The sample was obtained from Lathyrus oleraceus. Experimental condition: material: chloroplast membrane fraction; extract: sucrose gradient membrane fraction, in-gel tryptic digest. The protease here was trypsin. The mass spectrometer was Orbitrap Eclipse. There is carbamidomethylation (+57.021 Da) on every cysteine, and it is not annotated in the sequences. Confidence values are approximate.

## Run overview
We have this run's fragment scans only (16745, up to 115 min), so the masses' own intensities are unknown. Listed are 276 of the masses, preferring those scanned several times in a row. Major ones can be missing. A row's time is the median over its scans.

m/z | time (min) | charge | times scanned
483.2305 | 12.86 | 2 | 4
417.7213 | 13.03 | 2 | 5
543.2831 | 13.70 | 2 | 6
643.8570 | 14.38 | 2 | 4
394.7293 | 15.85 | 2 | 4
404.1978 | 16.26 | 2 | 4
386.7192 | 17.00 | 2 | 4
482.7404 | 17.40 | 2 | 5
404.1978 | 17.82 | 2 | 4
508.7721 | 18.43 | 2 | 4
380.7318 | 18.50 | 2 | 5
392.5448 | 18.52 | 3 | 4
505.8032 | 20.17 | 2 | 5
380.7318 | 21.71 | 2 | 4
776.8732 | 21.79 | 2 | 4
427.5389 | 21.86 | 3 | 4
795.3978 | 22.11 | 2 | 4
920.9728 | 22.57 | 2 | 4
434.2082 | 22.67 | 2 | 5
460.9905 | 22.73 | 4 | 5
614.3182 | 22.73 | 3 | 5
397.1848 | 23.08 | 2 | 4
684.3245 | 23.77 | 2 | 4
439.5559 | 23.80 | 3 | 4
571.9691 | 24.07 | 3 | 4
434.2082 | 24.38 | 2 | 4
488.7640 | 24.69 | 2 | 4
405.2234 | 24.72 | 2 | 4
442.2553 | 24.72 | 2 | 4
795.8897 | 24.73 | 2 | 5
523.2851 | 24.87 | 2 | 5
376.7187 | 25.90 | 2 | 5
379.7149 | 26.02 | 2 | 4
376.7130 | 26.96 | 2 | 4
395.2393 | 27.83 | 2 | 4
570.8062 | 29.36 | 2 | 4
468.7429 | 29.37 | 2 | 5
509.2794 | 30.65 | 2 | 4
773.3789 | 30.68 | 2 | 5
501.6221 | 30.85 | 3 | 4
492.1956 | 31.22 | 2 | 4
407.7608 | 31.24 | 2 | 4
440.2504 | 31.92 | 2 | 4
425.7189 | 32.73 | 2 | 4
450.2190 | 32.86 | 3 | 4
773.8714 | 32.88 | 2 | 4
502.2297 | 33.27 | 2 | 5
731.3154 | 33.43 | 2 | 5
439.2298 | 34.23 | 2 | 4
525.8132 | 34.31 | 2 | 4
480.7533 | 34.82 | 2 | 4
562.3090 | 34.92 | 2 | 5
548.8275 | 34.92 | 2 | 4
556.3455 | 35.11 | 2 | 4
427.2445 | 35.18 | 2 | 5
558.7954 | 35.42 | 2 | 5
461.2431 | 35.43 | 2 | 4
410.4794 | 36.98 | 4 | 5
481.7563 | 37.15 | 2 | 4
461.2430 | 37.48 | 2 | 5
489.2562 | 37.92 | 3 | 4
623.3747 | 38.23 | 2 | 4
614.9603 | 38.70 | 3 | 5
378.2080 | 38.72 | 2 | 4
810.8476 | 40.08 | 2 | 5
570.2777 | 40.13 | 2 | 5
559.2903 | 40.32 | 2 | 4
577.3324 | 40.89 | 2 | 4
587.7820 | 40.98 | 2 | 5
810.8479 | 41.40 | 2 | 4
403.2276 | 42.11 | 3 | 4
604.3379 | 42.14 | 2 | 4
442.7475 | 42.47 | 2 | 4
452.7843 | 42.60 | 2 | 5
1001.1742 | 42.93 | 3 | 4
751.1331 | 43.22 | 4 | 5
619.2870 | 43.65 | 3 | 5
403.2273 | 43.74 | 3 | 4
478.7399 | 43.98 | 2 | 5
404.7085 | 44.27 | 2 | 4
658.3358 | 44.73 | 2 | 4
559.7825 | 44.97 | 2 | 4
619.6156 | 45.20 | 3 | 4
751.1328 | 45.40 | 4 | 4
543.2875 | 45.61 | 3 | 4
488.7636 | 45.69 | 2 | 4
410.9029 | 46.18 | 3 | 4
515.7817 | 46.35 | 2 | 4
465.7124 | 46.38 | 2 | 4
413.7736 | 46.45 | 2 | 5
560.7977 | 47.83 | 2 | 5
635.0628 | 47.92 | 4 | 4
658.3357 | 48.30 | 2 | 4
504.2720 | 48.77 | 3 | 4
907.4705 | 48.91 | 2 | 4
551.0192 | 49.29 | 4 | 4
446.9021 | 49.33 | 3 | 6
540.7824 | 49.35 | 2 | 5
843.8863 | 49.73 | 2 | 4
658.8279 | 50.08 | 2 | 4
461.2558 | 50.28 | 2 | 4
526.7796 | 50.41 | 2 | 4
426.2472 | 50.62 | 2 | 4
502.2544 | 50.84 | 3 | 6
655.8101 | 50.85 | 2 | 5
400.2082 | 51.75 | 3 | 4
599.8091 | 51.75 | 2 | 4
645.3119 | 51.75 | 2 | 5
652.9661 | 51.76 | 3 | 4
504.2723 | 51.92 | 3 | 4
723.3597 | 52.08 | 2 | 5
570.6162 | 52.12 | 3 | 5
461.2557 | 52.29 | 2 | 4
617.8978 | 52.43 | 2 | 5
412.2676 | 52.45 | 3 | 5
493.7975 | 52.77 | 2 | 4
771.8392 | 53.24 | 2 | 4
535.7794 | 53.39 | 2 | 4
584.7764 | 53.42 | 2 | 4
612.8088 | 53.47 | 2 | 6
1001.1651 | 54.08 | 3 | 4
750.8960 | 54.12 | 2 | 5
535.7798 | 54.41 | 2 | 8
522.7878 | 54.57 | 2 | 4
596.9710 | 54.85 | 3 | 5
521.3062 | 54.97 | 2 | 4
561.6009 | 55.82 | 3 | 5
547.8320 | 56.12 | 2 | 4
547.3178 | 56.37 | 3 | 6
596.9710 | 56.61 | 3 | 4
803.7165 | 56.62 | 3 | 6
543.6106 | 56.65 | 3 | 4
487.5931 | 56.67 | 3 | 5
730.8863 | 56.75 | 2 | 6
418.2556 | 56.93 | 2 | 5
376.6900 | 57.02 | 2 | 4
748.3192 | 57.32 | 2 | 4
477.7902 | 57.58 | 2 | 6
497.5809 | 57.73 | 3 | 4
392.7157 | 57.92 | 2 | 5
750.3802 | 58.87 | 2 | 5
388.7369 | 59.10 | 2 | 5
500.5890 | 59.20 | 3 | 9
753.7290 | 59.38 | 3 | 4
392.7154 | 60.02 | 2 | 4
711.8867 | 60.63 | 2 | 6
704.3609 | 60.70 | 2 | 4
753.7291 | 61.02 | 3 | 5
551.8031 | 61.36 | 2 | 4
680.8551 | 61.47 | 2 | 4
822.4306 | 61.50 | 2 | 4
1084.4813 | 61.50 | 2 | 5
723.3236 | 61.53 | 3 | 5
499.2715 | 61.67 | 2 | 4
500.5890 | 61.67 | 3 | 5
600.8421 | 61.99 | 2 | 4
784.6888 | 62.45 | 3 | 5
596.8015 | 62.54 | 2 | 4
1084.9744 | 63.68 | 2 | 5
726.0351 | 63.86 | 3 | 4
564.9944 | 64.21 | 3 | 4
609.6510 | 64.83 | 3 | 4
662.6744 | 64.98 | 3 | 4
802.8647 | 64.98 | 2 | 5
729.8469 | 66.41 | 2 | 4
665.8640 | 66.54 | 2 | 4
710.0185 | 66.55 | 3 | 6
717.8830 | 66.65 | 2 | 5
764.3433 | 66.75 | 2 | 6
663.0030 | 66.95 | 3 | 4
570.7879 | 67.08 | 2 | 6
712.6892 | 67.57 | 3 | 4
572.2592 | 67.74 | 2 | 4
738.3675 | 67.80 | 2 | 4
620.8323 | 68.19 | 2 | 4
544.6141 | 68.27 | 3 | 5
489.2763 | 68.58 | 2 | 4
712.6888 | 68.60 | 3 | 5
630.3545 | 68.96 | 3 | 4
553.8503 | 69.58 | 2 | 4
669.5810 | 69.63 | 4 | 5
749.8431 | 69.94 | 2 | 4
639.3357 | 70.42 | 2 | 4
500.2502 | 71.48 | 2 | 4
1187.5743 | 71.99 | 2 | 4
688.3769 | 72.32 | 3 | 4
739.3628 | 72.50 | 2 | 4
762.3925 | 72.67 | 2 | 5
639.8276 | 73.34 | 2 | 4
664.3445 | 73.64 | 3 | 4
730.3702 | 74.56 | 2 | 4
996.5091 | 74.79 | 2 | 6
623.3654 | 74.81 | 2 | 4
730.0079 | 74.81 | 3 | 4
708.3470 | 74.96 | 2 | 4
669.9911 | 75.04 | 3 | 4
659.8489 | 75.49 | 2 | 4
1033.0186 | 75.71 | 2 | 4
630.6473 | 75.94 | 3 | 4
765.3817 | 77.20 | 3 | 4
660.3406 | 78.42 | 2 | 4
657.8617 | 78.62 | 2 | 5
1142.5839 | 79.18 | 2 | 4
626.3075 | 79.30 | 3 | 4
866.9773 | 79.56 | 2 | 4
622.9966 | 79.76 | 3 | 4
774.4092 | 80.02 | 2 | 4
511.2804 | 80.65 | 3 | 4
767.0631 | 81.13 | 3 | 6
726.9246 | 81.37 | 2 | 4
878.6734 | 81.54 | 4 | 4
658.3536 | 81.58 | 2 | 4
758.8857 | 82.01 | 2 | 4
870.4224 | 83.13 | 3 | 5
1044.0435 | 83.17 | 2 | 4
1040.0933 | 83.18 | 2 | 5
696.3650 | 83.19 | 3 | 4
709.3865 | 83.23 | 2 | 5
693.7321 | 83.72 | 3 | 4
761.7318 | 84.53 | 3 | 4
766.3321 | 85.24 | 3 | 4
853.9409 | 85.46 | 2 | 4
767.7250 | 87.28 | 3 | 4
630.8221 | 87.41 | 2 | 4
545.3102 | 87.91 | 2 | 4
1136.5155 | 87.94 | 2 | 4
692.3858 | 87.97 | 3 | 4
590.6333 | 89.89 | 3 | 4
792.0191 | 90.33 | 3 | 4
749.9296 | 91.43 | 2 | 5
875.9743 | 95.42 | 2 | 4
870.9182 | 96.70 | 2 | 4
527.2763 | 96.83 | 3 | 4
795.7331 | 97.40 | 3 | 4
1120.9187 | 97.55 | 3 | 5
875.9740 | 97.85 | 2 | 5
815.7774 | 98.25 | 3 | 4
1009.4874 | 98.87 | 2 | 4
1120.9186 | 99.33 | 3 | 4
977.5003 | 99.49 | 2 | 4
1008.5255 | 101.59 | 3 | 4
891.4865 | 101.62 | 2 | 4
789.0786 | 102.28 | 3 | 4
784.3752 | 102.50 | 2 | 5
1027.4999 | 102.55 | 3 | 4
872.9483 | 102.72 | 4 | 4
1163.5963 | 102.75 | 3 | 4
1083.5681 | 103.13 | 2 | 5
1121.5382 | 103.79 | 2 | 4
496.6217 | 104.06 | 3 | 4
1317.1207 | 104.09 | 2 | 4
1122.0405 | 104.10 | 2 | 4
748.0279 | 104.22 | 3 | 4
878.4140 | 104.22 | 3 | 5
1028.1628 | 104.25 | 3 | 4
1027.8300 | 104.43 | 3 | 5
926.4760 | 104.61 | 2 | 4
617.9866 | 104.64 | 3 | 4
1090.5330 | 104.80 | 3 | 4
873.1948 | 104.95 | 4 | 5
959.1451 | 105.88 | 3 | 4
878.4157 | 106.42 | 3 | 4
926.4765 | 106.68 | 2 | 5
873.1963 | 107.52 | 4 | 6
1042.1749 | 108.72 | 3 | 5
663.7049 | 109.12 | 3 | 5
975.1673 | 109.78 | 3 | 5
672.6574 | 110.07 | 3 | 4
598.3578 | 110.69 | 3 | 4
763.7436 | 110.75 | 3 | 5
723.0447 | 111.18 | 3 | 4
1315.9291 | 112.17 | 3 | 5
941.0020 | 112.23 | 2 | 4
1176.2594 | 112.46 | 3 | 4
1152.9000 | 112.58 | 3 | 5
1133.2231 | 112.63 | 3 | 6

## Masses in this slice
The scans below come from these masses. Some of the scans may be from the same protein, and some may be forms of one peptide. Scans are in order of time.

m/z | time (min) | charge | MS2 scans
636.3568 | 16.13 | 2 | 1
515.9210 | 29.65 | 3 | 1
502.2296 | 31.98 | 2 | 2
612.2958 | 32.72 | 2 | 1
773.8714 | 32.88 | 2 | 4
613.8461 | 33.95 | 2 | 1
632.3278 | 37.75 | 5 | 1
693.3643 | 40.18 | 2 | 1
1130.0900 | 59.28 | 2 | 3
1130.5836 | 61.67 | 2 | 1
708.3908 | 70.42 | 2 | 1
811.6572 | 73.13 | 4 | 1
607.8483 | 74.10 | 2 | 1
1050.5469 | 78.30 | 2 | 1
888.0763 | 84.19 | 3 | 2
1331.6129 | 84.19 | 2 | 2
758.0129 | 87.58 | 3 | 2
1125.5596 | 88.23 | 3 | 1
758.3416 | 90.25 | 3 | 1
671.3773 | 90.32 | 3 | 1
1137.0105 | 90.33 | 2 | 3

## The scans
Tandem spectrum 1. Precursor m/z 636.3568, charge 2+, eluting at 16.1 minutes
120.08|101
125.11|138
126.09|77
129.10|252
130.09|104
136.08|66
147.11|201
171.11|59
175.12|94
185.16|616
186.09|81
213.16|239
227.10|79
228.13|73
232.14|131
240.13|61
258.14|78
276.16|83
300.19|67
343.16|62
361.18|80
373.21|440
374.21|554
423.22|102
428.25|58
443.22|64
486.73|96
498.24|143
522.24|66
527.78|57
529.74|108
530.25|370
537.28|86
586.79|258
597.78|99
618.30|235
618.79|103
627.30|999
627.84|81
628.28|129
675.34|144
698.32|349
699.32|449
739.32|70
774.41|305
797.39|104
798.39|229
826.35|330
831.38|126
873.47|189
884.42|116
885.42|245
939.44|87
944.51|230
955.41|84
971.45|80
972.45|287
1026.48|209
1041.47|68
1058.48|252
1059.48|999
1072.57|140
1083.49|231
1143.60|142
Annotation:
175.12 → y1
232.14 → y2
675.34 → y6
774.41 → y7
873.47 → y8
944.51 → y9
1072.57 → y10
1143.60 → y11
530.25 → y5-17
527.78 → y10-18(2+)
627.84 → prec-17(2+)
Proposed peptide: KAQAVVQVESGR
Match confidence: near certain, 98%
From: Nucleoid-associated protein (KIW84_040272, A0A9D4X9R7)
Looks chimeric with: VLSSSVAEHEGR/2 at m/z 635.82, with b2 213.16, b3 300.19, y3 361.18, y4 498.24, y6 698.32, y7 797.39, y8 884.42, y9 971.45, y10 1058.48

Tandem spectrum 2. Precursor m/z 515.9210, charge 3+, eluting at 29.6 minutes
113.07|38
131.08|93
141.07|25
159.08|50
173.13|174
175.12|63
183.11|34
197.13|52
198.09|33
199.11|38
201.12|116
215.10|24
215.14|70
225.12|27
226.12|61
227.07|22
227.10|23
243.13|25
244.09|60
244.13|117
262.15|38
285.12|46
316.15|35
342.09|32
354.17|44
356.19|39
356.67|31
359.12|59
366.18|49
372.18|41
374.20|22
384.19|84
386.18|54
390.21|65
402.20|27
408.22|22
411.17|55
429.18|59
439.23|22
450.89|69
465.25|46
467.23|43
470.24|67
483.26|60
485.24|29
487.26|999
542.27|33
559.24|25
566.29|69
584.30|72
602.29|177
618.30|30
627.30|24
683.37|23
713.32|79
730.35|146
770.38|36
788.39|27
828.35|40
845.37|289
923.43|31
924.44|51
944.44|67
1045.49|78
Annotation:
175.12 → y1
390.21 → y3
487.26 → y4
244.13 → y4(2+)
602.29 → y5
730.35 → y6
845.37 → y7
944.44 → y8
1045.49 → y9
159.08 → b2
402.20 → b5
470.24 → y4-17
713.32 → y6-17
356.67 → y6-18(2+)
828.35 → y7-17
141.07 → b2-18
198.09 → b3-18
285.12 → b4-18
384.19 → b5-18
483.26 → b6-18
584.30 → b7-18
683.37 → b8-18
131.08 → a2
374.20 → a5
173.13 → int(VT-28)
183.11 → int(VT-18)
201.12 → int(VT)
215.10 → int(VD)
244.09 → int(DQ)
316.15 → int(TVD)
359.12 → int(DQD)
Proposed peptide: GTGSVVTVDQDPNTR
Match confidence: near certain, 99%
From: Uncharacterized protein (KIW84_061780, A0A9D4W584)

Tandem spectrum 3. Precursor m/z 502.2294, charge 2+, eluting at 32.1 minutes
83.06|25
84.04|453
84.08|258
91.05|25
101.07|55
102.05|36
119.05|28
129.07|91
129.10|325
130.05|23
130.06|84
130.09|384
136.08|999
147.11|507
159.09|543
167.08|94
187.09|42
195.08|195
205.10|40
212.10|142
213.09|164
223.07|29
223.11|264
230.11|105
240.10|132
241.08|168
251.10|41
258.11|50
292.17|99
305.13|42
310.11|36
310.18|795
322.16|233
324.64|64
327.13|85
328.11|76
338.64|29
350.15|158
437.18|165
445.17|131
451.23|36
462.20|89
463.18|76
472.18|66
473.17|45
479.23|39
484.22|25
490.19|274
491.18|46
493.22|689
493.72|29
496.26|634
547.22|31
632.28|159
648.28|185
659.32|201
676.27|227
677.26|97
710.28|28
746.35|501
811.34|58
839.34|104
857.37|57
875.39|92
Annotation:
147.11 → y1
310.18 → y2
496.26 → y3
659.32 → y4
746.35 → y5
875.39 → y6
258.11 → b2
129.10 → y1-18
130.09 → y1-17
292.17 → y2-18
479.23 → y3-17
240.10 → b2-18
241.08 → b2-17
327.13 → b3-18
328.11 → b3-17
490.19 → b4-18
491.18 → b4-17
676.27 → b5-18
677.26 → b5-17
839.34 → b6-18
101.07 → a1
230.11 → a2
493.22 → prec-18(2+)
493.72 → prec-17(2+)
223.11 → int(SY-28)
251.10 → int(SY)
322.16 → int(YW-28)
350.15 → int(YW)
437.18 → int(SYW)
84.04 → imm. E-18
84.08 → imm. K-17
102.05 → imm. E
136.08 → imm. Y
159.09 → imm. W
Proposed peptide: QESYWYK
Match confidence: near certain, 99%
From: Uncharacterized protein (KIW84_061780, A0A9D4W584)

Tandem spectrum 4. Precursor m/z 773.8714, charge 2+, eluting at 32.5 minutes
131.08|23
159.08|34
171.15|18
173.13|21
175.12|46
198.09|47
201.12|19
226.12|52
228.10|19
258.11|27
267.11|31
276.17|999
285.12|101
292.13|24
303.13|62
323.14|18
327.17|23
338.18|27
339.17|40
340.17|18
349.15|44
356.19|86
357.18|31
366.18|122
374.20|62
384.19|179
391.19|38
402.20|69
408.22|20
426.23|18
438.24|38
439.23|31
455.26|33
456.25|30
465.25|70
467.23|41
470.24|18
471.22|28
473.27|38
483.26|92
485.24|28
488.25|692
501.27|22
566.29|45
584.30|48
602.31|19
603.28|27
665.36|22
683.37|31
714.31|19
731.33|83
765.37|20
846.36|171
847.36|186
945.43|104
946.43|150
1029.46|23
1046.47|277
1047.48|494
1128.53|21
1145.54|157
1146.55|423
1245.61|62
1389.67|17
Compared with scan 2, this peptide measures about 0.99 Da heavier. Recurring here: scan 2's b2, b5 and y1. Shifted by that mass: that scan's y3 to 391.19, y4 to 488.25, y6 to 731.33, y7 to 846.36, y8 to 945.43.
Annotation:
175.12 → y1
276.17 → y2
391.19 → y3
488.25 → y4
731.33 → y6
846.36 → y7
945.43 → y8
1046.47 → y9
1145.54 → y10
159.08 → b2
303.13 → b4
402.20 → b5
501.27 → b6
602.31 → b7
470.24 → y4-18
471.22 → y4-17
714.31 → y6-17
198.09 → b3-18
285.12 → b4-18
384.19 → b5-18
483.26 → b6-18
584.30 → b7-18
683.37 → b8-18
131.08 → a2
374.20 → a5
473.27 → a6
173.13 → int(VT-28)
201.12 → int(VT)
847.36 → y7 iso1
Proposed peptide: GTGSVVTVDQDPN[Deamidated]TR
Match confidence: near certain, 99%
From: Uncharacterized protein (KIW84_061780, A0A9D4W584)

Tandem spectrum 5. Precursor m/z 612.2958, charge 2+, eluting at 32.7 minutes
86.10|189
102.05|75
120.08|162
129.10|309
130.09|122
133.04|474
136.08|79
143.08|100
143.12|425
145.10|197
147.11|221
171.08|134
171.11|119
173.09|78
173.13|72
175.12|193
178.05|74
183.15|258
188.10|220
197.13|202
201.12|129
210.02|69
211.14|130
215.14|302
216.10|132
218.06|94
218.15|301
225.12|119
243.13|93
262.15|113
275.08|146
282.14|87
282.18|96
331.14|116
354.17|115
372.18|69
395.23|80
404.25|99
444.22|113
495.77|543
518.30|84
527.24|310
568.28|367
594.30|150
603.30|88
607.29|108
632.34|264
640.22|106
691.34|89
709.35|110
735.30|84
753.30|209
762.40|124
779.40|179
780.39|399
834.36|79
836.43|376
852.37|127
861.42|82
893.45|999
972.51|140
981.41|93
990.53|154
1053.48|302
Annotation:
147.11 → y1
218.15 → y2
404.25 → y4
518.30 → y5
632.34 → y6
779.40 → y7
836.43 → y8
893.45 → y9
1053.48 → y10
527.24 → y10(2+)
171.11 → b2
331.14 → b3
129.10 → y1-18
130.09 → y1-17
201.12 → y2-17
143.12 → a2
275.08 → int(CGG)
86.10 → imm. L/I
120.08 → imm. F
133.04 → imm. C(cam)
Proposed peptide: GLCGGFNNSVAK
Match confidence: near certain, 99%
From: ATP synthase gamma chain, chloroplastic (KIW84_054941, A0A9D5AJ54)

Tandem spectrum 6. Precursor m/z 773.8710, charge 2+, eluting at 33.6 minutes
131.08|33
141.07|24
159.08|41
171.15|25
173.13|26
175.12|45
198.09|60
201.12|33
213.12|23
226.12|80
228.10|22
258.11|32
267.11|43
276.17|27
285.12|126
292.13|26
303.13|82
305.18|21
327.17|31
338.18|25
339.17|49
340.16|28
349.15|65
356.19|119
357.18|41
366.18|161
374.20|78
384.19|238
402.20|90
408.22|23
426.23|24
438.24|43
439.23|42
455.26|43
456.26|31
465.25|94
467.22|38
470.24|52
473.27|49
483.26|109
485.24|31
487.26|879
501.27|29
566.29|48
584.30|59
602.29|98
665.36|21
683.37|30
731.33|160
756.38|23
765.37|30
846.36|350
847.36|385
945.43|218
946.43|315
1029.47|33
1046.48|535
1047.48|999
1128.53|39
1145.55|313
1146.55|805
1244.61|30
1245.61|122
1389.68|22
The same precursor as scan 4. A modification may sit on another residue here, which would move the fragments between the two sites. Shared peaks include that scan's b6, y1, y2, y6, y7, y8, y9 and y10.
Annotation:
175.12 → y1
276.17 → y2
487.26 → y4
602.29 → y5
731.33 → y6
846.36 → y7
945.43 → y8
1046.48 → y9
1145.55 → y10
1244.61 → y11
159.08 → b2
303.13 → b4
402.20 → b5
501.27 → b6
470.24 → y4-17
141.07 → b2-18
198.09 → b3-18
285.12 → b4-18
384.19 → b5-18
483.26 → b6-18
584.30 → b7-18
683.37 → b8-18
131.08 → a2
374.20 → a5
473.27 → a6
173.13 → int(VT-28)
201.12 → int(VT)
Proposed peptide: GTGSVVTVDQ[Deamidated]DPNTR
Match confidence: near certain, 99%
From: Uncharacterized protein (KIW84_061780, A0A9D4W584)

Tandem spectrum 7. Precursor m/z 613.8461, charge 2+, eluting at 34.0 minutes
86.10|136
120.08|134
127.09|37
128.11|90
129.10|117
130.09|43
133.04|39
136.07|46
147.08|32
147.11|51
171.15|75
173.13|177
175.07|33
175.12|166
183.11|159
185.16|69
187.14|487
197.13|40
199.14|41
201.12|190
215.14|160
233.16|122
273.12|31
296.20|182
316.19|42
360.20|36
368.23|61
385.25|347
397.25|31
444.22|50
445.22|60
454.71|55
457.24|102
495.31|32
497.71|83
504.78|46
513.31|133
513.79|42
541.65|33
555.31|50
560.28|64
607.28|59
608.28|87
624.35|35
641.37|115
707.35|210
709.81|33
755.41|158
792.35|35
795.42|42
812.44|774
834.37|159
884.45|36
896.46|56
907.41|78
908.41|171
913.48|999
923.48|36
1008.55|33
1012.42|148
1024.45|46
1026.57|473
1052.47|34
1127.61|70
Annotation:
175.12 → y1
385.25 → y3
513.31 → y4
641.37 → y5
755.41 → y6
812.44 → y7
913.48 → y8
457.24 → y8(2+)
1026.57 → y9
513.79 → y9(2+)
1127.61 → y10
201.12 → b2
368.23 → y3-17
495.31 → y4-18
624.35 → y5-17
896.46 → y8-17
1008.55 → y9-18
504.78 → y9-18(2+)
555.31 → y10-18(2+)
183.11 → b2-18
296.20 → b3-18
397.25 → b4-18
173.13 → a2
187.14 → int(TL-28)
197.13 → int(TL-18)
215.14 → int(TL)
273.12 → int(TGN)
316.19 → int(TLT)
86.10 → imm. L/I
Proposed peptide: VTLTGNQQPLR
Match confidence: near certain, 99%
From: Nucleoid-associated protein (KIW84_010588, A0A9D4YK97)

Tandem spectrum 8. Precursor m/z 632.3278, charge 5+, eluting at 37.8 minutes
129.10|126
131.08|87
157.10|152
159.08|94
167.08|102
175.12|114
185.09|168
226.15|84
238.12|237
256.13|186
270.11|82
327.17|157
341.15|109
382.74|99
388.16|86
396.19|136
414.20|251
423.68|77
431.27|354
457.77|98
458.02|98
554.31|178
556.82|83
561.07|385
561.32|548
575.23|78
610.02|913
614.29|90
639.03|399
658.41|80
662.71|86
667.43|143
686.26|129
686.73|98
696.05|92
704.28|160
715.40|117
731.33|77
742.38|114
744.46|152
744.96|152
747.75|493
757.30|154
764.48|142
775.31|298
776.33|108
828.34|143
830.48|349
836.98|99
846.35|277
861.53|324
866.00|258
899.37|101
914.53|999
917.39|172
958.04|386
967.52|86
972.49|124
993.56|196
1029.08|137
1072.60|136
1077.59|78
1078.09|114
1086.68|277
Annotation:
175.12 → y1
667.43 → y6
764.48 → y7
382.74 → y7(2+)
861.53 → y8
431.27 → y8(2+)
1086.68 → y10
658.41 → y12(2+)
744.46 → y14(2+)
830.48 → y16(2+)
866.00 → y17(2+)
914.53 → y18(2+)
610.02 → y18(3+)
958.04 → y19(2+)
639.03 → y19(3+)
993.56 → y20(2+)
662.71 → y20(3+)
1029.08 → y21(2+)
1072.60 → y22(2+)
715.40 → y22(3+)
747.75 → y23(3+)
159.08 → b2
575.23 → b6
704.28 → b7
775.31 → b8
846.35 → b9
917.39 → b10
270.11 → b3-18
686.26 → b7-18
757.30 → b8-18
828.34 → b9-18
899.37 → b10-18
131.08 → a2
157.10 → int(PS-28)
167.08 → int(PS-18)
185.09 → int(PS)
226.15 → int(KP)
238.12 → int(APS-18)
256.13 → int(APS)
327.17 → int(AAPS)
341.15 → int(PAGD)
414.20 → int(PSAAS)
744.96 → y14(2+) iso1
Proposed peptide: ASEDTAEAAAPSAASPAGDTATKPKPPPIGPKR
Match confidence: near certain, 99%
From: Uncharacterized protein (KIW84_061780, A0A9D4W584)

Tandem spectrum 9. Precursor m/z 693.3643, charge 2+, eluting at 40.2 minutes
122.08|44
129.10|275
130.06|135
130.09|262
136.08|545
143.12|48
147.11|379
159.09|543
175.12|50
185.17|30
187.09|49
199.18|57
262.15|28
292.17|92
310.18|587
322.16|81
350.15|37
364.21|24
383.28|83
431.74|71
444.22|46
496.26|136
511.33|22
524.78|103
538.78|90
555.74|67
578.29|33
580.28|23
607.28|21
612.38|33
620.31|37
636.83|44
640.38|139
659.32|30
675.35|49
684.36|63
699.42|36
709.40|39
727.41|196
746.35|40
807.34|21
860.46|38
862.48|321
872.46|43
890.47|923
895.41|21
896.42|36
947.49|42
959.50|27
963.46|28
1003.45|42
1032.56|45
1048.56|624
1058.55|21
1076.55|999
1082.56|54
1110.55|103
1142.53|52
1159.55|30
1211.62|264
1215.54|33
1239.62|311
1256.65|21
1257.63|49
Against scan 3, the neutral mass is about 382.27 Da heavier. Shared peaks include that scan's y1, y2, y3, y4 and y5. Moved by the same mass: scan 3's b2 to 640.38 (b5 here).
Annotation:
147.11 → y1
310.18 → y2
496.26 → y3
659.32 → y4
746.35 → y5
1003.45 → y7
1159.55 → y8
580.28 → y8(2+)
636.83 → y9(2+)
383.28 → b3
511.33 → b4
640.38 → b5
727.41 → b6
364.21 → b6(2+)
890.47 → b7
1076.55 → b8
538.78 → b8(2+)
1239.62 → b9
620.31 → b9(2+)
129.10 → y1-18
130.09 → y1-17
292.17 → y2-18
1142.53 → y8-17
709.40 → b6-18
872.46 → b7-18
1058.55 → b8-18
199.18 → a2
612.38 → a5
699.42 → a6
862.48 → a7
1048.56 → a8
1211.62 → a9
684.36 → prec-18(2+)
322.16 → int(YW-28)
350.15 → int(YW)
136.08 → imm. Y
159.09 → imm. W
Proposed peptide: ILRQESYWYK
Match confidence: near certain, 99%
From: Uncharacterized protein (KIW84_061780, A0A9D4W584)

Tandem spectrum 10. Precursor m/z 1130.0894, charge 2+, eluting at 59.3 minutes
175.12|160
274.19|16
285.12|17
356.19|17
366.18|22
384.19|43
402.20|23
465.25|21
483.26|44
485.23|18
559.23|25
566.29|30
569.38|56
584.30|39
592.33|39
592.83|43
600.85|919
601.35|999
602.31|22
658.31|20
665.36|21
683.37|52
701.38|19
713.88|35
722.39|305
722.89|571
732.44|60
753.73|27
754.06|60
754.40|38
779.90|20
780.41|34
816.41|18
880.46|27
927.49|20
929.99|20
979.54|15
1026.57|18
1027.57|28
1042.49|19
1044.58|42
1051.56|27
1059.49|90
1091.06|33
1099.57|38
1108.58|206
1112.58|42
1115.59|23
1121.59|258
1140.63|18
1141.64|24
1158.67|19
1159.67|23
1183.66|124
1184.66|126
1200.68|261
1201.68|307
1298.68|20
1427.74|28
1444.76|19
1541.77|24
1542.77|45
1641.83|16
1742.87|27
Relative to scan 2, the neutral mass is about 713.42 Da heavier. The peaks in common include that scan's b5 and y1. Moved by the same mass, divided by the ion's charge: that scan's y4 to 1200.68 (y10 here), y4(2+) to 600.85 (y10(2+) here).
Annotation:
175.12 → y1
274.19 → y2
569.38 → y5
732.44 → y6
1200.68 → y10
600.85 → y10(2+)
722.39 → y12(2+)
779.90 → y13(2+)
402.20 → b5
602.31 → b7
701.38 → b8
816.41 → b9
1059.49 → b11
1183.66 → y10-17
592.33 → y10-17(2+)
1298.68 → y11-17
713.88 → y12-17(2+)
1541.77 → y13-17
285.12 → b4-18
384.19 → b5-18
483.26 → b6-18
584.30 → b7-18
683.37 → b8-18
1121.59 → prec-17(2+)
592.83 → y10-17(2+) iso1
601.35 → y10(2+) iso1
780.41 → y13(2+) iso1
1184.66 → y10-17 iso1
1201.68 → y10 iso1
Proposed peptide: GTGSVVTVDQDPNTRYPVVVR
Match confidence: very likely, 90%
From: Uncharacterized protein (KIW84_061780, A0A9D4W584)

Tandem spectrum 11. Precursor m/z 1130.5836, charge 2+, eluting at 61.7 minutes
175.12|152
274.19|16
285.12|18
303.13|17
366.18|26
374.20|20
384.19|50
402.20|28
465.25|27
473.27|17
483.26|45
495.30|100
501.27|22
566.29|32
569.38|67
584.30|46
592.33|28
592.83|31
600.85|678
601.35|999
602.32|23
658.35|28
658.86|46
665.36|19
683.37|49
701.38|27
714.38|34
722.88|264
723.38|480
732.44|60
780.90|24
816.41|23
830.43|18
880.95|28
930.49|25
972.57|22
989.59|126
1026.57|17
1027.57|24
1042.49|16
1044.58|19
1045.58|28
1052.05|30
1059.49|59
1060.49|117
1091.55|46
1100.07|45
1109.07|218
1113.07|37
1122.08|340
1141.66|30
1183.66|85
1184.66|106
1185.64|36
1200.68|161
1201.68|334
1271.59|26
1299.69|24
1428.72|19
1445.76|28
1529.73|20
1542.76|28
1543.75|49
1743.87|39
Against scan 10, this peptide measures about 0.99 Da heavier. The peaks in common include that scan's b7, b8, b9, b11, y1, y2, y5 and y6. Shifted by that mass, divided by the ion's charge: that scan's y10 to 1201.68, y12(2+) to 722.88.
Annotation:
175.12 → y1
274.19 → y2
569.38 → y5
732.44 → y6
989.59 → y8
1201.68 → y10
722.88 → y12(2+)
303.13 → b4
402.20 → b5
501.27 → b6
602.32 → b7
701.38 → b8
816.41 → b9
1059.49 → b11
1271.59 → b13
972.57 → y8-17
1183.66 → y10-18
592.33 → y10-18(2+)
592.83 → y10-17(2+)
1542.76 → y13-17
285.12 → b4-18
384.19 → b5-18
483.26 → b6-18
584.30 → b7-18
683.37 → b8-18
374.20 → a5
473.27 → a6
1122.08 → prec-17(2+)
1184.66 → y10-18 iso1
1543.75 → y13-17 iso1
Proposed peptide: GTGSVVTVDQDPN[Deamidated]TRYPVVVR
Match confidence: near certain, 99%
From: Uncharacterized protein (KIW84_061780, A0A9D4W584)

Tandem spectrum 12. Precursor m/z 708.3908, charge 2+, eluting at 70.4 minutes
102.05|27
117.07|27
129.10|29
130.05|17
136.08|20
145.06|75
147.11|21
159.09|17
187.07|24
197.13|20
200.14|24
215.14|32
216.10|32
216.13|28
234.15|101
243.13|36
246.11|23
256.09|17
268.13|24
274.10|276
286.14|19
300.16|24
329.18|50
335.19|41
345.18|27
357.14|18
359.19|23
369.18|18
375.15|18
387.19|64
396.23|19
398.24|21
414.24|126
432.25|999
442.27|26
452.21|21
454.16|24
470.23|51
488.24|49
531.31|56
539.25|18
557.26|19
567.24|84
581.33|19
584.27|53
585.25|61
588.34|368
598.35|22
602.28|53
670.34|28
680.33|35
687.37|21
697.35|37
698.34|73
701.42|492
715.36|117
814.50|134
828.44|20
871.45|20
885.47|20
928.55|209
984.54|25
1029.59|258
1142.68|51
Annotation:
147.11 → y1
234.15 → y2
335.19 → y3
432.25 → y4
531.31 → y5
588.34 → y6
701.42 → y7
814.50 → y8
928.55 → y9
1029.59 → y10
1142.68 → y11
145.06 → b2
274.10 → b3
387.19 → b4
488.24 → b5
602.28 → b6
715.36 → b7
828.44 → b8
885.47 → b9
984.54 → b10
129.10 → y1-18
216.13 → y2-18
414.24 → y4-18
256.09 → b3-18
369.18 → b4-18
470.23 → b5-18
584.27 → b6-18
585.25 → b6-17
697.35 → b7-18
698.34 → b7-17
117.07 → a2
246.11 → a3
359.19 → a4
687.37 → a7
187.07 → int(GE)
197.13 → int(VP)
215.14 → int(LT)
216.10 → int(TN)
243.13 → int(EL)
268.13 → int(PTS-18)
286.14 → int(PTS)
300.16 → int(GEL)
329.18 → int(LTN)
398.24 → int(NIIG)
442.27 → int(LTNI)
102.05 → imm. E
Proposed peptide: SGELTNIIGVPTSK
Match confidence: near certain, 99%
From: ribose-5-phosphate isomerase (KIW84_071680, A0A9D4VLC4)

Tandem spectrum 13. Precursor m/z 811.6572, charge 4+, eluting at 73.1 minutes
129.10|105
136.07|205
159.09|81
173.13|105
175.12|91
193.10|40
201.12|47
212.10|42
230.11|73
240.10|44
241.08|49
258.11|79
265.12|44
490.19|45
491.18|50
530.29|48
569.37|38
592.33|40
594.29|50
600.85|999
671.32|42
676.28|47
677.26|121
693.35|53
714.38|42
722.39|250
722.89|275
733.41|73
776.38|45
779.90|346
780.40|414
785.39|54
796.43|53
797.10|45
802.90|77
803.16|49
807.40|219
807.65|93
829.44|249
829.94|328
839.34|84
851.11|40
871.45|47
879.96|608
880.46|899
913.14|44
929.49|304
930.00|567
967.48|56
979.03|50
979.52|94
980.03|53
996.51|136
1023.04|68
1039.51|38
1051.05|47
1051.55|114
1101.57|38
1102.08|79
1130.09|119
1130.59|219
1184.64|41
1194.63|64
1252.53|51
Against scan 10, this peptide measures about 984.44 Da heavier. The peaks in common include that scan's y1, y5, y10(2+), y12(2+) and y13(2+).
Annotation:
175.12 → y1
569.37 → y5
600.85 → y10(2+)
722.39 → y12(2+)
779.90 → y13(2+)
829.44 → y14(2+)
879.96 → y15(2+)
929.49 → y16(2+)
979.03 → y17(2+)
1051.05 → y19(2+)
1101.57 → y20(2+)
1130.09 → y21(2+)
796.43 → y22(3+)
258.11 → b2
592.33 → y10-17(2+)
871.45 → y15-17(2+)
240.10 → b2-18
241.08 → b2-17
490.19 → b4-18
491.18 → b4-17
677.26 → b5-17
839.34 → b6-18
230.11 → a2
807.40 → prec-17(4+)
173.13 → int(VT-28)
201.12 → int(VT)
212.10 → int(PN)
136.07 → imm. Y
159.09 → imm. W
722.89 → y12(2+) iso1
780.40 → y13(2+) iso1
807.65 → prec-17(4+) iso1
829.94 → y14(2+) iso1
880.46 → y15(2+) iso1
930.00 → y16(2+) iso1
979.52 → y17(2+) iso1
1051.55 → y19(2+) iso1
1130.59 → y21(2+) iso1
Proposed peptide: QESYWYKGTGSVVTVDQDPNTRYPVVVR
Match confidence: near certain, 99%
From: Uncharacterized protein (KIW84_061780, A0A9D4W584)

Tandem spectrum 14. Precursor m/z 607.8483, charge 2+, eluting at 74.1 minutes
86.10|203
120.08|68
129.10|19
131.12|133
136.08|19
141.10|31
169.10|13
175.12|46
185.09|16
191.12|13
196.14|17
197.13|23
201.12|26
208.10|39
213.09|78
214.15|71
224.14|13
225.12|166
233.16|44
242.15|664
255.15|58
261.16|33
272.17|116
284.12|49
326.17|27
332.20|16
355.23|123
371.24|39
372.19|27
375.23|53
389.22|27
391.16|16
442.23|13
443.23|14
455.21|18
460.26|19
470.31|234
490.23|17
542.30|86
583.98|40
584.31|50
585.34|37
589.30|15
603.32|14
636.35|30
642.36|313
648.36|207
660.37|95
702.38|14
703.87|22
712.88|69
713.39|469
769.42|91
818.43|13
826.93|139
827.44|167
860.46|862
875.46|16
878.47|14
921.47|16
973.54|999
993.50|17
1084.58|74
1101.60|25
Annotation:
175.12 → y1
272.17 → y2
371.24 → y3
470.31 → y4
585.34 → y5
642.36 → y6
713.39 → y7
860.46 → y8
973.54 → y9
1101.60 → y10
242.15 → b2
355.23 → b3
255.15 → y2-17
1084.58 → y10-17
542.30 → y10-18(2+)
224.14 → b2-18
225.12 → b2-17
827.44 → b8-17
214.15 → a2
197.13 → int(VP)
233.16 → int(IF-28)
261.16 → int(IF)
332.20 → int(IFA)
389.22 → int(QIF)
391.16 → int(FAGD)
460.26 → int(QIFA)
86.10 → imm. L/I
120.08 → imm. F
Proposed peptide: IQIFAGDVVPR
Match confidence: near certain, 99%
From: Uncharacterized protein (KIW84_054080, A0A9D4WUV4)

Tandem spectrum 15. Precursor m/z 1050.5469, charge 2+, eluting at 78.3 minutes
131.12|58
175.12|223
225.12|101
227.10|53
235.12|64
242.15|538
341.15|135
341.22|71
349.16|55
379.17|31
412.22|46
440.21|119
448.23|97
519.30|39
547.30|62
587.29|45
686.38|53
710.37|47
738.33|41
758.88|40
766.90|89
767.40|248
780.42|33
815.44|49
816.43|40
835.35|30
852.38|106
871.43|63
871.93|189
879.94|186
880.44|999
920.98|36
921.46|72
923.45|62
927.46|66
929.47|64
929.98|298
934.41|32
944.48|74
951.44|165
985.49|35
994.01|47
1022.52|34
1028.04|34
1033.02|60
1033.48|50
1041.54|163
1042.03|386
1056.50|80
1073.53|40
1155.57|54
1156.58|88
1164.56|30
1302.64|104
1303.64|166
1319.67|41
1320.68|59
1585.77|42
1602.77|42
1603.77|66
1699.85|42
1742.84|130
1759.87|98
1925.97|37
Annotation: no assignments
Proposed peptide: not identified

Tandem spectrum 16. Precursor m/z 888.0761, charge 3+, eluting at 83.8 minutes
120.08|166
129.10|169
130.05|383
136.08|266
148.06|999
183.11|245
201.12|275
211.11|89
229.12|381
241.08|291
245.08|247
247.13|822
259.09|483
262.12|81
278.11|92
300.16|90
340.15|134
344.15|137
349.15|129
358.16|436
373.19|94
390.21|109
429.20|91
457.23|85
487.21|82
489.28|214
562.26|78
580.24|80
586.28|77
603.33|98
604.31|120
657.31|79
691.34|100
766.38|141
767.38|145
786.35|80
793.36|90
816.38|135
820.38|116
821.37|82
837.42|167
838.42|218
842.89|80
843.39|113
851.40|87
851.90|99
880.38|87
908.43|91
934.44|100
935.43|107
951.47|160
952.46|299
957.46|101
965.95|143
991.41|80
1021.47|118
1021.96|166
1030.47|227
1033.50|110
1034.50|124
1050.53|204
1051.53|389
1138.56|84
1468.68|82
Annotation:
148.06 → y1
247.13 → y2
262.12 → b2
390.21 → b3
489.28 → b4
603.33 → b5
766.38 → b6
837.42 → b7
952.46 → b8
1051.53 → b9
1138.56 → b10
851.40 → b15(2+)
130.05 → y1-18
229.12 → y2-18
358.16 → y3-18
487.21 → y4-18
373.19 → b3-17
934.44 → b8-18
935.43 → b8-17
1033.50 → b9-18
1034.50 → b9-17
842.89 → b15-17(2+)
1021.47 → b18-17(2+)
241.08 → int(EE-18)
245.08 → int(DE)
259.09 → int(EE)
278.11 → int(NY)
300.16 → int(ALD)
344.15 → int(DEV)
349.15 → int(NYA)
429.20 → int(ALDE)
457.23 → int(LDEV)
120.08 → imm. F
136.08 → imm. Y
843.39 → b15-17(2+) iso1
851.90 → b15(2+) iso1
1021.96 → b18-17(2+) iso1
Proposed peptide: FNKVNYAN[Deamidated]VSTNNYALDEVEEVE
Match confidence: likely, 70%
Could also be: FNKVN[Deamidated]YANVSTNNYALDEVEEVE [long shot, 20%]
Same sequence; the site is what is uncertain.
From: Uncharacterized protein (KIW84_061780, A0A9D4W584)

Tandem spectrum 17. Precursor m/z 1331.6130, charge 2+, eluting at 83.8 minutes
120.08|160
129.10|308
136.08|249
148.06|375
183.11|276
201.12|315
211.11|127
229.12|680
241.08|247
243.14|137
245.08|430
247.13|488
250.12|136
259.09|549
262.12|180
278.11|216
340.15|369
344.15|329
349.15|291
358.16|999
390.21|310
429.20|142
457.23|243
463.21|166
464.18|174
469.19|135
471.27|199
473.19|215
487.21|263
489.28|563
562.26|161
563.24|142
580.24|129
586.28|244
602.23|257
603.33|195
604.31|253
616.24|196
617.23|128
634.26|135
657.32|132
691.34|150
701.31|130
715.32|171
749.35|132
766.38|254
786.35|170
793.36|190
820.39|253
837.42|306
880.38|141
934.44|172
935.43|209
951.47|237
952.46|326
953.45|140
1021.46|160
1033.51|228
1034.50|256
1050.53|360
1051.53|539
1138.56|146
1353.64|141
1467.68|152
Annotation:
148.06 → y1
247.13 → y2
262.12 → b2
390.21 → b3
489.28 → b4
603.33 → b5
766.38 → b6
837.42 → b7
952.46 → b8
1051.53 → b9
1138.56 → b10
1353.64 → b12
1467.68 → b13
229.12 → y2-18
358.16 → y3-18
487.21 → y4-18
715.32 → y6-18
471.27 → b4-18
934.44 → b8-18
935.43 → b8-17
1033.51 → b9-18
1034.50 → b9-17
1021.46 → b18-17(2+)
241.08 → int(EE-18)
243.14 → int(NK)
245.08 → int(DE)
250.12 → int(NY-28)
259.09 → int(EE)
278.11 → int(NY)
344.15 → int(DEV)
349.15 → int(NYA)
429.20 → int(ALDE)
457.23 → int(LDEV)
464.18 → int(NYAN[Deamidated])
473.19 → int(DEVE)
120.08 → imm. F
136.08 → imm. Y
Proposed peptide: FNKVNYAN[Deamidated]VSTNNYALDEVEEVE
Match confidence: likely, 70%
Could also be: FNKVNYANVSTN[Deamidated]NYALDEVEEVE [long shot, 20%]
Same sequence; the site is what is uncertain.
From: Uncharacterized protein (KIW84_061780, A0A9D4W584)

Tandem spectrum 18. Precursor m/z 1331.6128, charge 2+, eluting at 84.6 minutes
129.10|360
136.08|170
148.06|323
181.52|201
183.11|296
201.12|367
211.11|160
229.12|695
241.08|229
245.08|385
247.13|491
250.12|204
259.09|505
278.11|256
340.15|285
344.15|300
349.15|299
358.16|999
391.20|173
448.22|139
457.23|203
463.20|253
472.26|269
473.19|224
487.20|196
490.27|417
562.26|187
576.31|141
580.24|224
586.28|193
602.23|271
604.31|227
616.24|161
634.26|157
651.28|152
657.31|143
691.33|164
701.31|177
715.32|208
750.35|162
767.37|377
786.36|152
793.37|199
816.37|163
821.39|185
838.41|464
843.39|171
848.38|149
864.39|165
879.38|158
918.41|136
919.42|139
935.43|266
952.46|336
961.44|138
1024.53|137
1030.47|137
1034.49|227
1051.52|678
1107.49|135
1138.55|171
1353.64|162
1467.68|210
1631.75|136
Annotation:
148.06 → y1
247.13 → y2
961.44 → y8
391.20 → b3
490.27 → b4
604.31 → b5
767.37 → b6
838.41 → b7
952.46 → b8
1051.52 → b9
1138.55 → b10
1353.64 → b12
1467.68 → b13
229.12 → y2-18
358.16 → y3-18
487.20 → y4-18
586.28 → y5-18
715.32 → y6-18
472.26 → b4-18
750.35 → b6-17
821.39 → b7-17
935.43 → b8-17
1034.49 → b9-17
241.08 → int(EE-18)
245.08 → int(DE)
250.12 → int(NY-28)
259.09 → int(EE)
278.11 → int(NY)
344.15 → int(DEV)
349.15 → int(NYA)
448.22 → int(VNYA)
457.23 → int(LDEV)
473.19 → int(DEVE)
136.08 → imm. Y
Proposed peptide: FN[Deamidated]KVNYANVSTNNYALDEVEEVE
Match confidence: very likely, 90%
From: Uncharacterized protein (KIW84_061780, A0A9D4W584)

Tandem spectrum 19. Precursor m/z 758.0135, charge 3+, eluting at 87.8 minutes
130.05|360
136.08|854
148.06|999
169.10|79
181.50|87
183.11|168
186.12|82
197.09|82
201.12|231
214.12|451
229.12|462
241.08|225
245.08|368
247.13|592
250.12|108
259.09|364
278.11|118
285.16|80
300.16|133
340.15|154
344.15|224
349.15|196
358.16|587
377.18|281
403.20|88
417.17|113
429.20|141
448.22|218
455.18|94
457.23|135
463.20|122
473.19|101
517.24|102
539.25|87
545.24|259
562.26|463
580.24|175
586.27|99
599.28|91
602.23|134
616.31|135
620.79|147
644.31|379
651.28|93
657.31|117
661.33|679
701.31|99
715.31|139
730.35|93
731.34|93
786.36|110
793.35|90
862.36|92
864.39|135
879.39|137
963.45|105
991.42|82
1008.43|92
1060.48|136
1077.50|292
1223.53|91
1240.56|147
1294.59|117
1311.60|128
Relative to scan 18, the neutral mass is about 390.19 Da lighter. The peaks in common include that scan's y1 and y2. Moved by the same mass: scan 18's b5 to 214.12 (b2 here), b6 to 377.18 (b3 here), b7 to 448.22 (b4 here), b8 to 562.26 (b5 here), b9 to 661.33 (b6 here).
Annotation:
148.06 → y1
247.13 → y2
214.12 → b2
377.18 → b3
448.22 → b4
562.26 → b5
661.33 → b6
963.45 → b9
1077.50 → b10
1240.56 → b11
1311.60 → b12
130.05 → y1-18
229.12 → y2-18
358.16 → y3-18
586.27 → y5-18
715.31 → y6-18
197.09 → b2-17
545.24 → b5-17
644.31 → b6-17
730.35 → b7-18
731.34 → b7-17
1060.48 → b10-17
1223.53 → b11-17
186.12 → a2
241.08 → int(EE-18)
245.08 → int(DE)
250.12 → int(NY-28)
259.09 → int(EE)
278.11 → int(NY)
285.16 → int(ANV)
300.16 → int(ALD)
344.15 → int(DEV)
349.15 → int(NYA)
417.17 → int(STNN)
429.20 → int(ALDE)
457.23 → int(LDEV)
473.19 → int(DEVE)
136.08 → imm. Y
Proposed peptide: VNYANVSTNNYALDEVEEVE
Match confidence: near certain, 99%
From: Uncharacterized protein (KIW84_061780, A0A9D4W584)

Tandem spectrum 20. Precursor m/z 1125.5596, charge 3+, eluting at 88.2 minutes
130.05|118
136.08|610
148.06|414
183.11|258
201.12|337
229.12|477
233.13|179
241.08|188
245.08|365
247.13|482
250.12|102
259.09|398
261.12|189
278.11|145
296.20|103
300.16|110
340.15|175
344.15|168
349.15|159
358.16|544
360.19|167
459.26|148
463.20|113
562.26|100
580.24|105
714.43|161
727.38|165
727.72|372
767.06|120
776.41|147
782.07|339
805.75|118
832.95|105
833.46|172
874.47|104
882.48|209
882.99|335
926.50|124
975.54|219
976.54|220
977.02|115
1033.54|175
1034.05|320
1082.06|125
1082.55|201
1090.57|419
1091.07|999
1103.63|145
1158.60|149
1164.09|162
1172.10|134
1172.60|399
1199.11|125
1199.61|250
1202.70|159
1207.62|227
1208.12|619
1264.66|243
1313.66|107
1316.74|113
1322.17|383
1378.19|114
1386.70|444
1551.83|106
Against scan 19, this peptide measures about 1102.64 Da heavier. Shared peaks include that scan's y1 and y2. Shifted by that mass: scan 19's b2 to 1316.74 (b11 here).
Annotation:
148.06 → y1
247.13 → y2
261.12 → b2
360.19 → b3
459.26 → b4
714.43 → b6
975.54 → b8
1103.63 → b9
1202.70 → b10
1316.74 → b11
832.95 → b14(2+)
882.48 → b15(2+)
1033.54 → b18(2+)
1090.57 → b19(2+)
1172.10 → b20(2+)
1207.62 → b21(2+)
130.05 → y1-18
229.12 → y2-18
358.16 → y3-18
1082.06 → b19-17(2+)
1199.11 → b21-17(2+)
233.13 → a2
296.20 → int(PVV)
300.16 → int(ALD)
344.15 → int(DEV)
349.15 → int(NYA)
136.08 → imm. Y
833.46 → b14(2+) iso1
882.99 → b15(2+) iso1
976.54 → b8 iso1
1034.05 → b18(2+) iso1
1082.55 → b19-17(2+) iso1
1091.07 → b19(2+) iso1
1199.61 → b21-17(2+) iso1
1208.12 → b21(2+) iso1
Proposed peptide: YPVVVRFNKVNYANVSTNNYALDEVEEVE
Match confidence: near certain, 99%
From: Uncharacterized protein (KIW84_061780, A0A9D4W584)

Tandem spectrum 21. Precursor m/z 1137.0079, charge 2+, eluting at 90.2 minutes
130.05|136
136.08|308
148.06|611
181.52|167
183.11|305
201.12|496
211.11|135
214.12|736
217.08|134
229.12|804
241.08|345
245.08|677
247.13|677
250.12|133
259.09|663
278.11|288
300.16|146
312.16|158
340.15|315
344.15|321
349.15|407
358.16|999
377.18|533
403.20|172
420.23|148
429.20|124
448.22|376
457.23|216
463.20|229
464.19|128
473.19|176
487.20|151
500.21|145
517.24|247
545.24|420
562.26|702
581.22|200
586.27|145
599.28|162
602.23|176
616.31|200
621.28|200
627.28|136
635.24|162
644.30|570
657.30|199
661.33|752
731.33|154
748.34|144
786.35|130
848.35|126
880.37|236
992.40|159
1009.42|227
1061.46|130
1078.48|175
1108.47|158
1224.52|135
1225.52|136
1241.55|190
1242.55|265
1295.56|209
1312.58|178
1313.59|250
Compared with scan 19, the neutral mass is about 0.98 Da heavier. Shared peaks include scan 19's b2, b3, b4, b5, b6, y1 and y2. Moved by the same mass: that scan's b10 to 1078.48, b11 to 1241.55, b12 to 1312.58.
Annotation:
148.06 → y1
247.13 → y2
848.35 → y7
214.12 → b2
377.18 → b3
448.22 → b4
562.26 → b5
661.33 → b6
1078.48 → b10
1241.55 → b11
1312.58 → b12
130.05 → y1-18
229.12 → y2-18
358.16 → y3-18
487.20 → y4-18
586.27 → y5-18
545.24 → b5-17
644.30 → b6-17
731.33 → b7-17
1061.46 → b10-17
1224.52 → b11-17
1295.56 → b12-17
420.23 → a4
217.08 → int(TN[Deamidated])
241.08 → int(EE-18)
245.08 → int(DE)
250.12 → int(NY-28)
259.09 → int(EE)
278.11 → int(NY)
300.16 → int(ALD)
344.15 → int(DEV)
349.15 → int(NYA)
429.20 → int(ALDE)
457.23 → int(LDEV)
473.19 → int(DEVE)
136.08 → imm. Y
1225.52 → b11-17 iso1
1242.55 → b11 iso1
1313.59 → b12 iso1
Proposed peptide: VNYANVSTN[Deamidated]NYALDEVEEVE
Match confidence: toss-up, 60%
Could also be: VNYANVSTNN[Deamidated]YALDEVEEVE [long shot, 30%]
Same sequence; the site is what is uncertain.
From: Uncharacterized protein (KIW84_061780, A0A9D4W584)

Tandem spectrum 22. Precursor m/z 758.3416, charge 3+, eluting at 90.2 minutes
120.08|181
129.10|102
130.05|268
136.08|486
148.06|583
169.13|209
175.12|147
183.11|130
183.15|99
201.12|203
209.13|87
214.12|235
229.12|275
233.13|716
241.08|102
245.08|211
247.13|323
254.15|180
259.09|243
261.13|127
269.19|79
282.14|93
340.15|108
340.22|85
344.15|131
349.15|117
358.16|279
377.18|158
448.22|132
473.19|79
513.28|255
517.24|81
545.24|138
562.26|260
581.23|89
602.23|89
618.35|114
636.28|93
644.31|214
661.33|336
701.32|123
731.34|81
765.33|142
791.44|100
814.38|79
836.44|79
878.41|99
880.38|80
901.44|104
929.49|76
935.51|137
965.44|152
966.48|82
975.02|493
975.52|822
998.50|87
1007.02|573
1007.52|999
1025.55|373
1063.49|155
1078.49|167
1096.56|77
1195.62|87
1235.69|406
Annotation:
148.06 → y1
247.13 → y2
214.12 → b2
377.18 → b3
448.22 → b4
562.26 → b5
661.33 → b6
1078.49 → b10
130.05 → y1-18
229.12 → y2-18
358.16 → y3-18
545.24 → b5-17
644.31 → b6-17
731.34 → b7-17
344.15 → int(DEV)
349.15 → int(NYA)
473.19 → int(DEVE)
136.08 → imm. Y
Proposed peptide: VNYANVSTNN[Deamidated]YALDEVEEVE
Match confidence: toss-up, 50%
Could also be: VNYANVSTN[Deamidated]NYALDEVEEVE [long shot, 35%]
Same sequence; the site is what is uncertain.
From: Uncharacterized protein (KIW84_061780, A0A9D4W584)

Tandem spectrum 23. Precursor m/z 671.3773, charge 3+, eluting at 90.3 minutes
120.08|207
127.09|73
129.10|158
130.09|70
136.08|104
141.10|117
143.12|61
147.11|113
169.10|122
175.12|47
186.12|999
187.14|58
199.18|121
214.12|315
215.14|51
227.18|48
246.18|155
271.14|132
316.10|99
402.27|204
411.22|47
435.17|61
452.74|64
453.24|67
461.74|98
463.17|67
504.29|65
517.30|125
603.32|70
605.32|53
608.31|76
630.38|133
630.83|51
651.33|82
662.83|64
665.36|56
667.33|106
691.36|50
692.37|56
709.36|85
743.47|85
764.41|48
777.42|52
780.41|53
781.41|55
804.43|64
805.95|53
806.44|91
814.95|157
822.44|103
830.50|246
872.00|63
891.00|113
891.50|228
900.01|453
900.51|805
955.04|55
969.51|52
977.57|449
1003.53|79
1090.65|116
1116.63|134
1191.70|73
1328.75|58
Annotation:
147.11 → y1
246.18 → y2
402.27 → y4
517.30 → y5
630.38 → y6
743.47 → y7
830.50 → y8
977.57 → y9
1090.65 → y10
1191.70 → y11
1328.75 → y12
814.95 → y15(2+)
900.01 → y17(2+)
214.12 → b2
271.14 → b3
411.22 → b8(2+)
461.74 → b9(2+)
129.10 → y1-18
130.09 → y1-17
805.95 → y15-18(2+)
806.44 → y15-17(2+)
891.00 → y17-18(2+)
891.50 → y17-17(2+)
452.74 → b9-18(2+)
186.12 → a2
187.14 → int(TI-28)
199.18 → int(LI-28)
215.14 → int(TI)
227.18 → int(LI)
120.08 → imm. F
453.24 → b9-18(2+) iso1
900.51 → y17(2+) iso1
Proposed peptide: NVGIGKDHTIFSLIDGVVK
Match confidence: near certain, 99%
From: Large ribosomal subunit protein bL27c (KIW84_056036, A0A9D5AM20)

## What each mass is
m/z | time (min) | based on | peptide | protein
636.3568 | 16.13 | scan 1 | KAQAVVQVESGR | Nucleoid-associated protein (A0A9D4X9R7)
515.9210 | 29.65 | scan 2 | GTGSVVTVDQDPNTR | Uncharacterized protein (A0A9D4W584)
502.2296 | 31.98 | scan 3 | QESYWYK | Uncharacterized protein (A0A9D4W584)
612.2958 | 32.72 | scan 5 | GLCGGFNNSVAK | ATP synthase gamma chain, chloroplastic (A0A9D5AJ54)
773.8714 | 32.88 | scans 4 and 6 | GTGSVVTVDQ[Deamidated]DPNTR | Uncharacterized protein (A0A9D4W584)
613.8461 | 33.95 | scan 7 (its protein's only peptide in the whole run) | VTLTGNQQPLR | Nucleoid-associated protein (A0A9D4YK97) (rests on one peptide)
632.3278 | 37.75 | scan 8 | ASEDTAEAAAPSAASPAGDTATKPKPPPIGPKR | Uncharacterized protein (A0A9D4W584)
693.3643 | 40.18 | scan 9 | ILRQESYWYK | Uncharacterized protein (A0A9D4W584)
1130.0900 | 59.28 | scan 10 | GTGSVVTVDQDPNTRYPVVVR | Uncharacterized protein (A0A9D4W584)
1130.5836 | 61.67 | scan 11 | GTGSVVTVDQDPN[Deamidated]TRYPVVVR | Uncharacterized protein (A0A9D4W584)
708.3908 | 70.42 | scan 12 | SGELTNIIGVPTSK | ribose-5-phosphate isomerase (A0A9D4VLC4)
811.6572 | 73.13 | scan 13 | QESYWYKGTGSVVTVDQDPNTRYPVVVR | Uncharacterized protein (A0A9D4W584)
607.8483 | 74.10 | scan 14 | IQIFAGDVVPR | Uncharacterized protein (A0A9D4WUV4)
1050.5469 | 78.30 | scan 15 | unassigned | -
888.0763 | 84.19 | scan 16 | FNKVNYAN[Deamidated]VSTNNYALDEVEEVE (site uncertain) | Uncharacterized protein (A0A9D4W584)
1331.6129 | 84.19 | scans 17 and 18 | FN[Deamidated]KVNYANVSTNNYALDEVEEVE | Uncharacterized protein (A0A9D4W584)
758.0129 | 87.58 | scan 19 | VNYANVSTNNYALDEVEEVE | Uncharacterized protein (A0A9D4W584)
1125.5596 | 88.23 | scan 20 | YPVVVRFNKVNYANVSTNNYALDEVEEVE | Uncharacterized protein (A0A9D4W584)
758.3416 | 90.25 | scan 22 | VNYANVSTNN[Deamidated]YALDEVEEVE (site uncertain) | Uncharacterized protein (A0A9D4W584)
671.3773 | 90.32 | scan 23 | NVGIGKDHTIFSLIDGVVK | Large ribosomal subunit protein bL27c (A0A9D5AM20)
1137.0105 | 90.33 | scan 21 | VNYANVSTN[Deamidated]NYALDEVEEVE (site uncertain) | Uncharacterized protein (A0A9D4W584)

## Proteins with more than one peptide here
- Scans 2, 3, 4, 6, 8, 9, 10, 11, 13, 16, 17, 18, 19, 20, 21 and 22: 9 peptides of Uncharacterized protein (KIW84_061780, A0A9D4W584). These scans cover residues 53-85 and 91-144 of its 144 residues.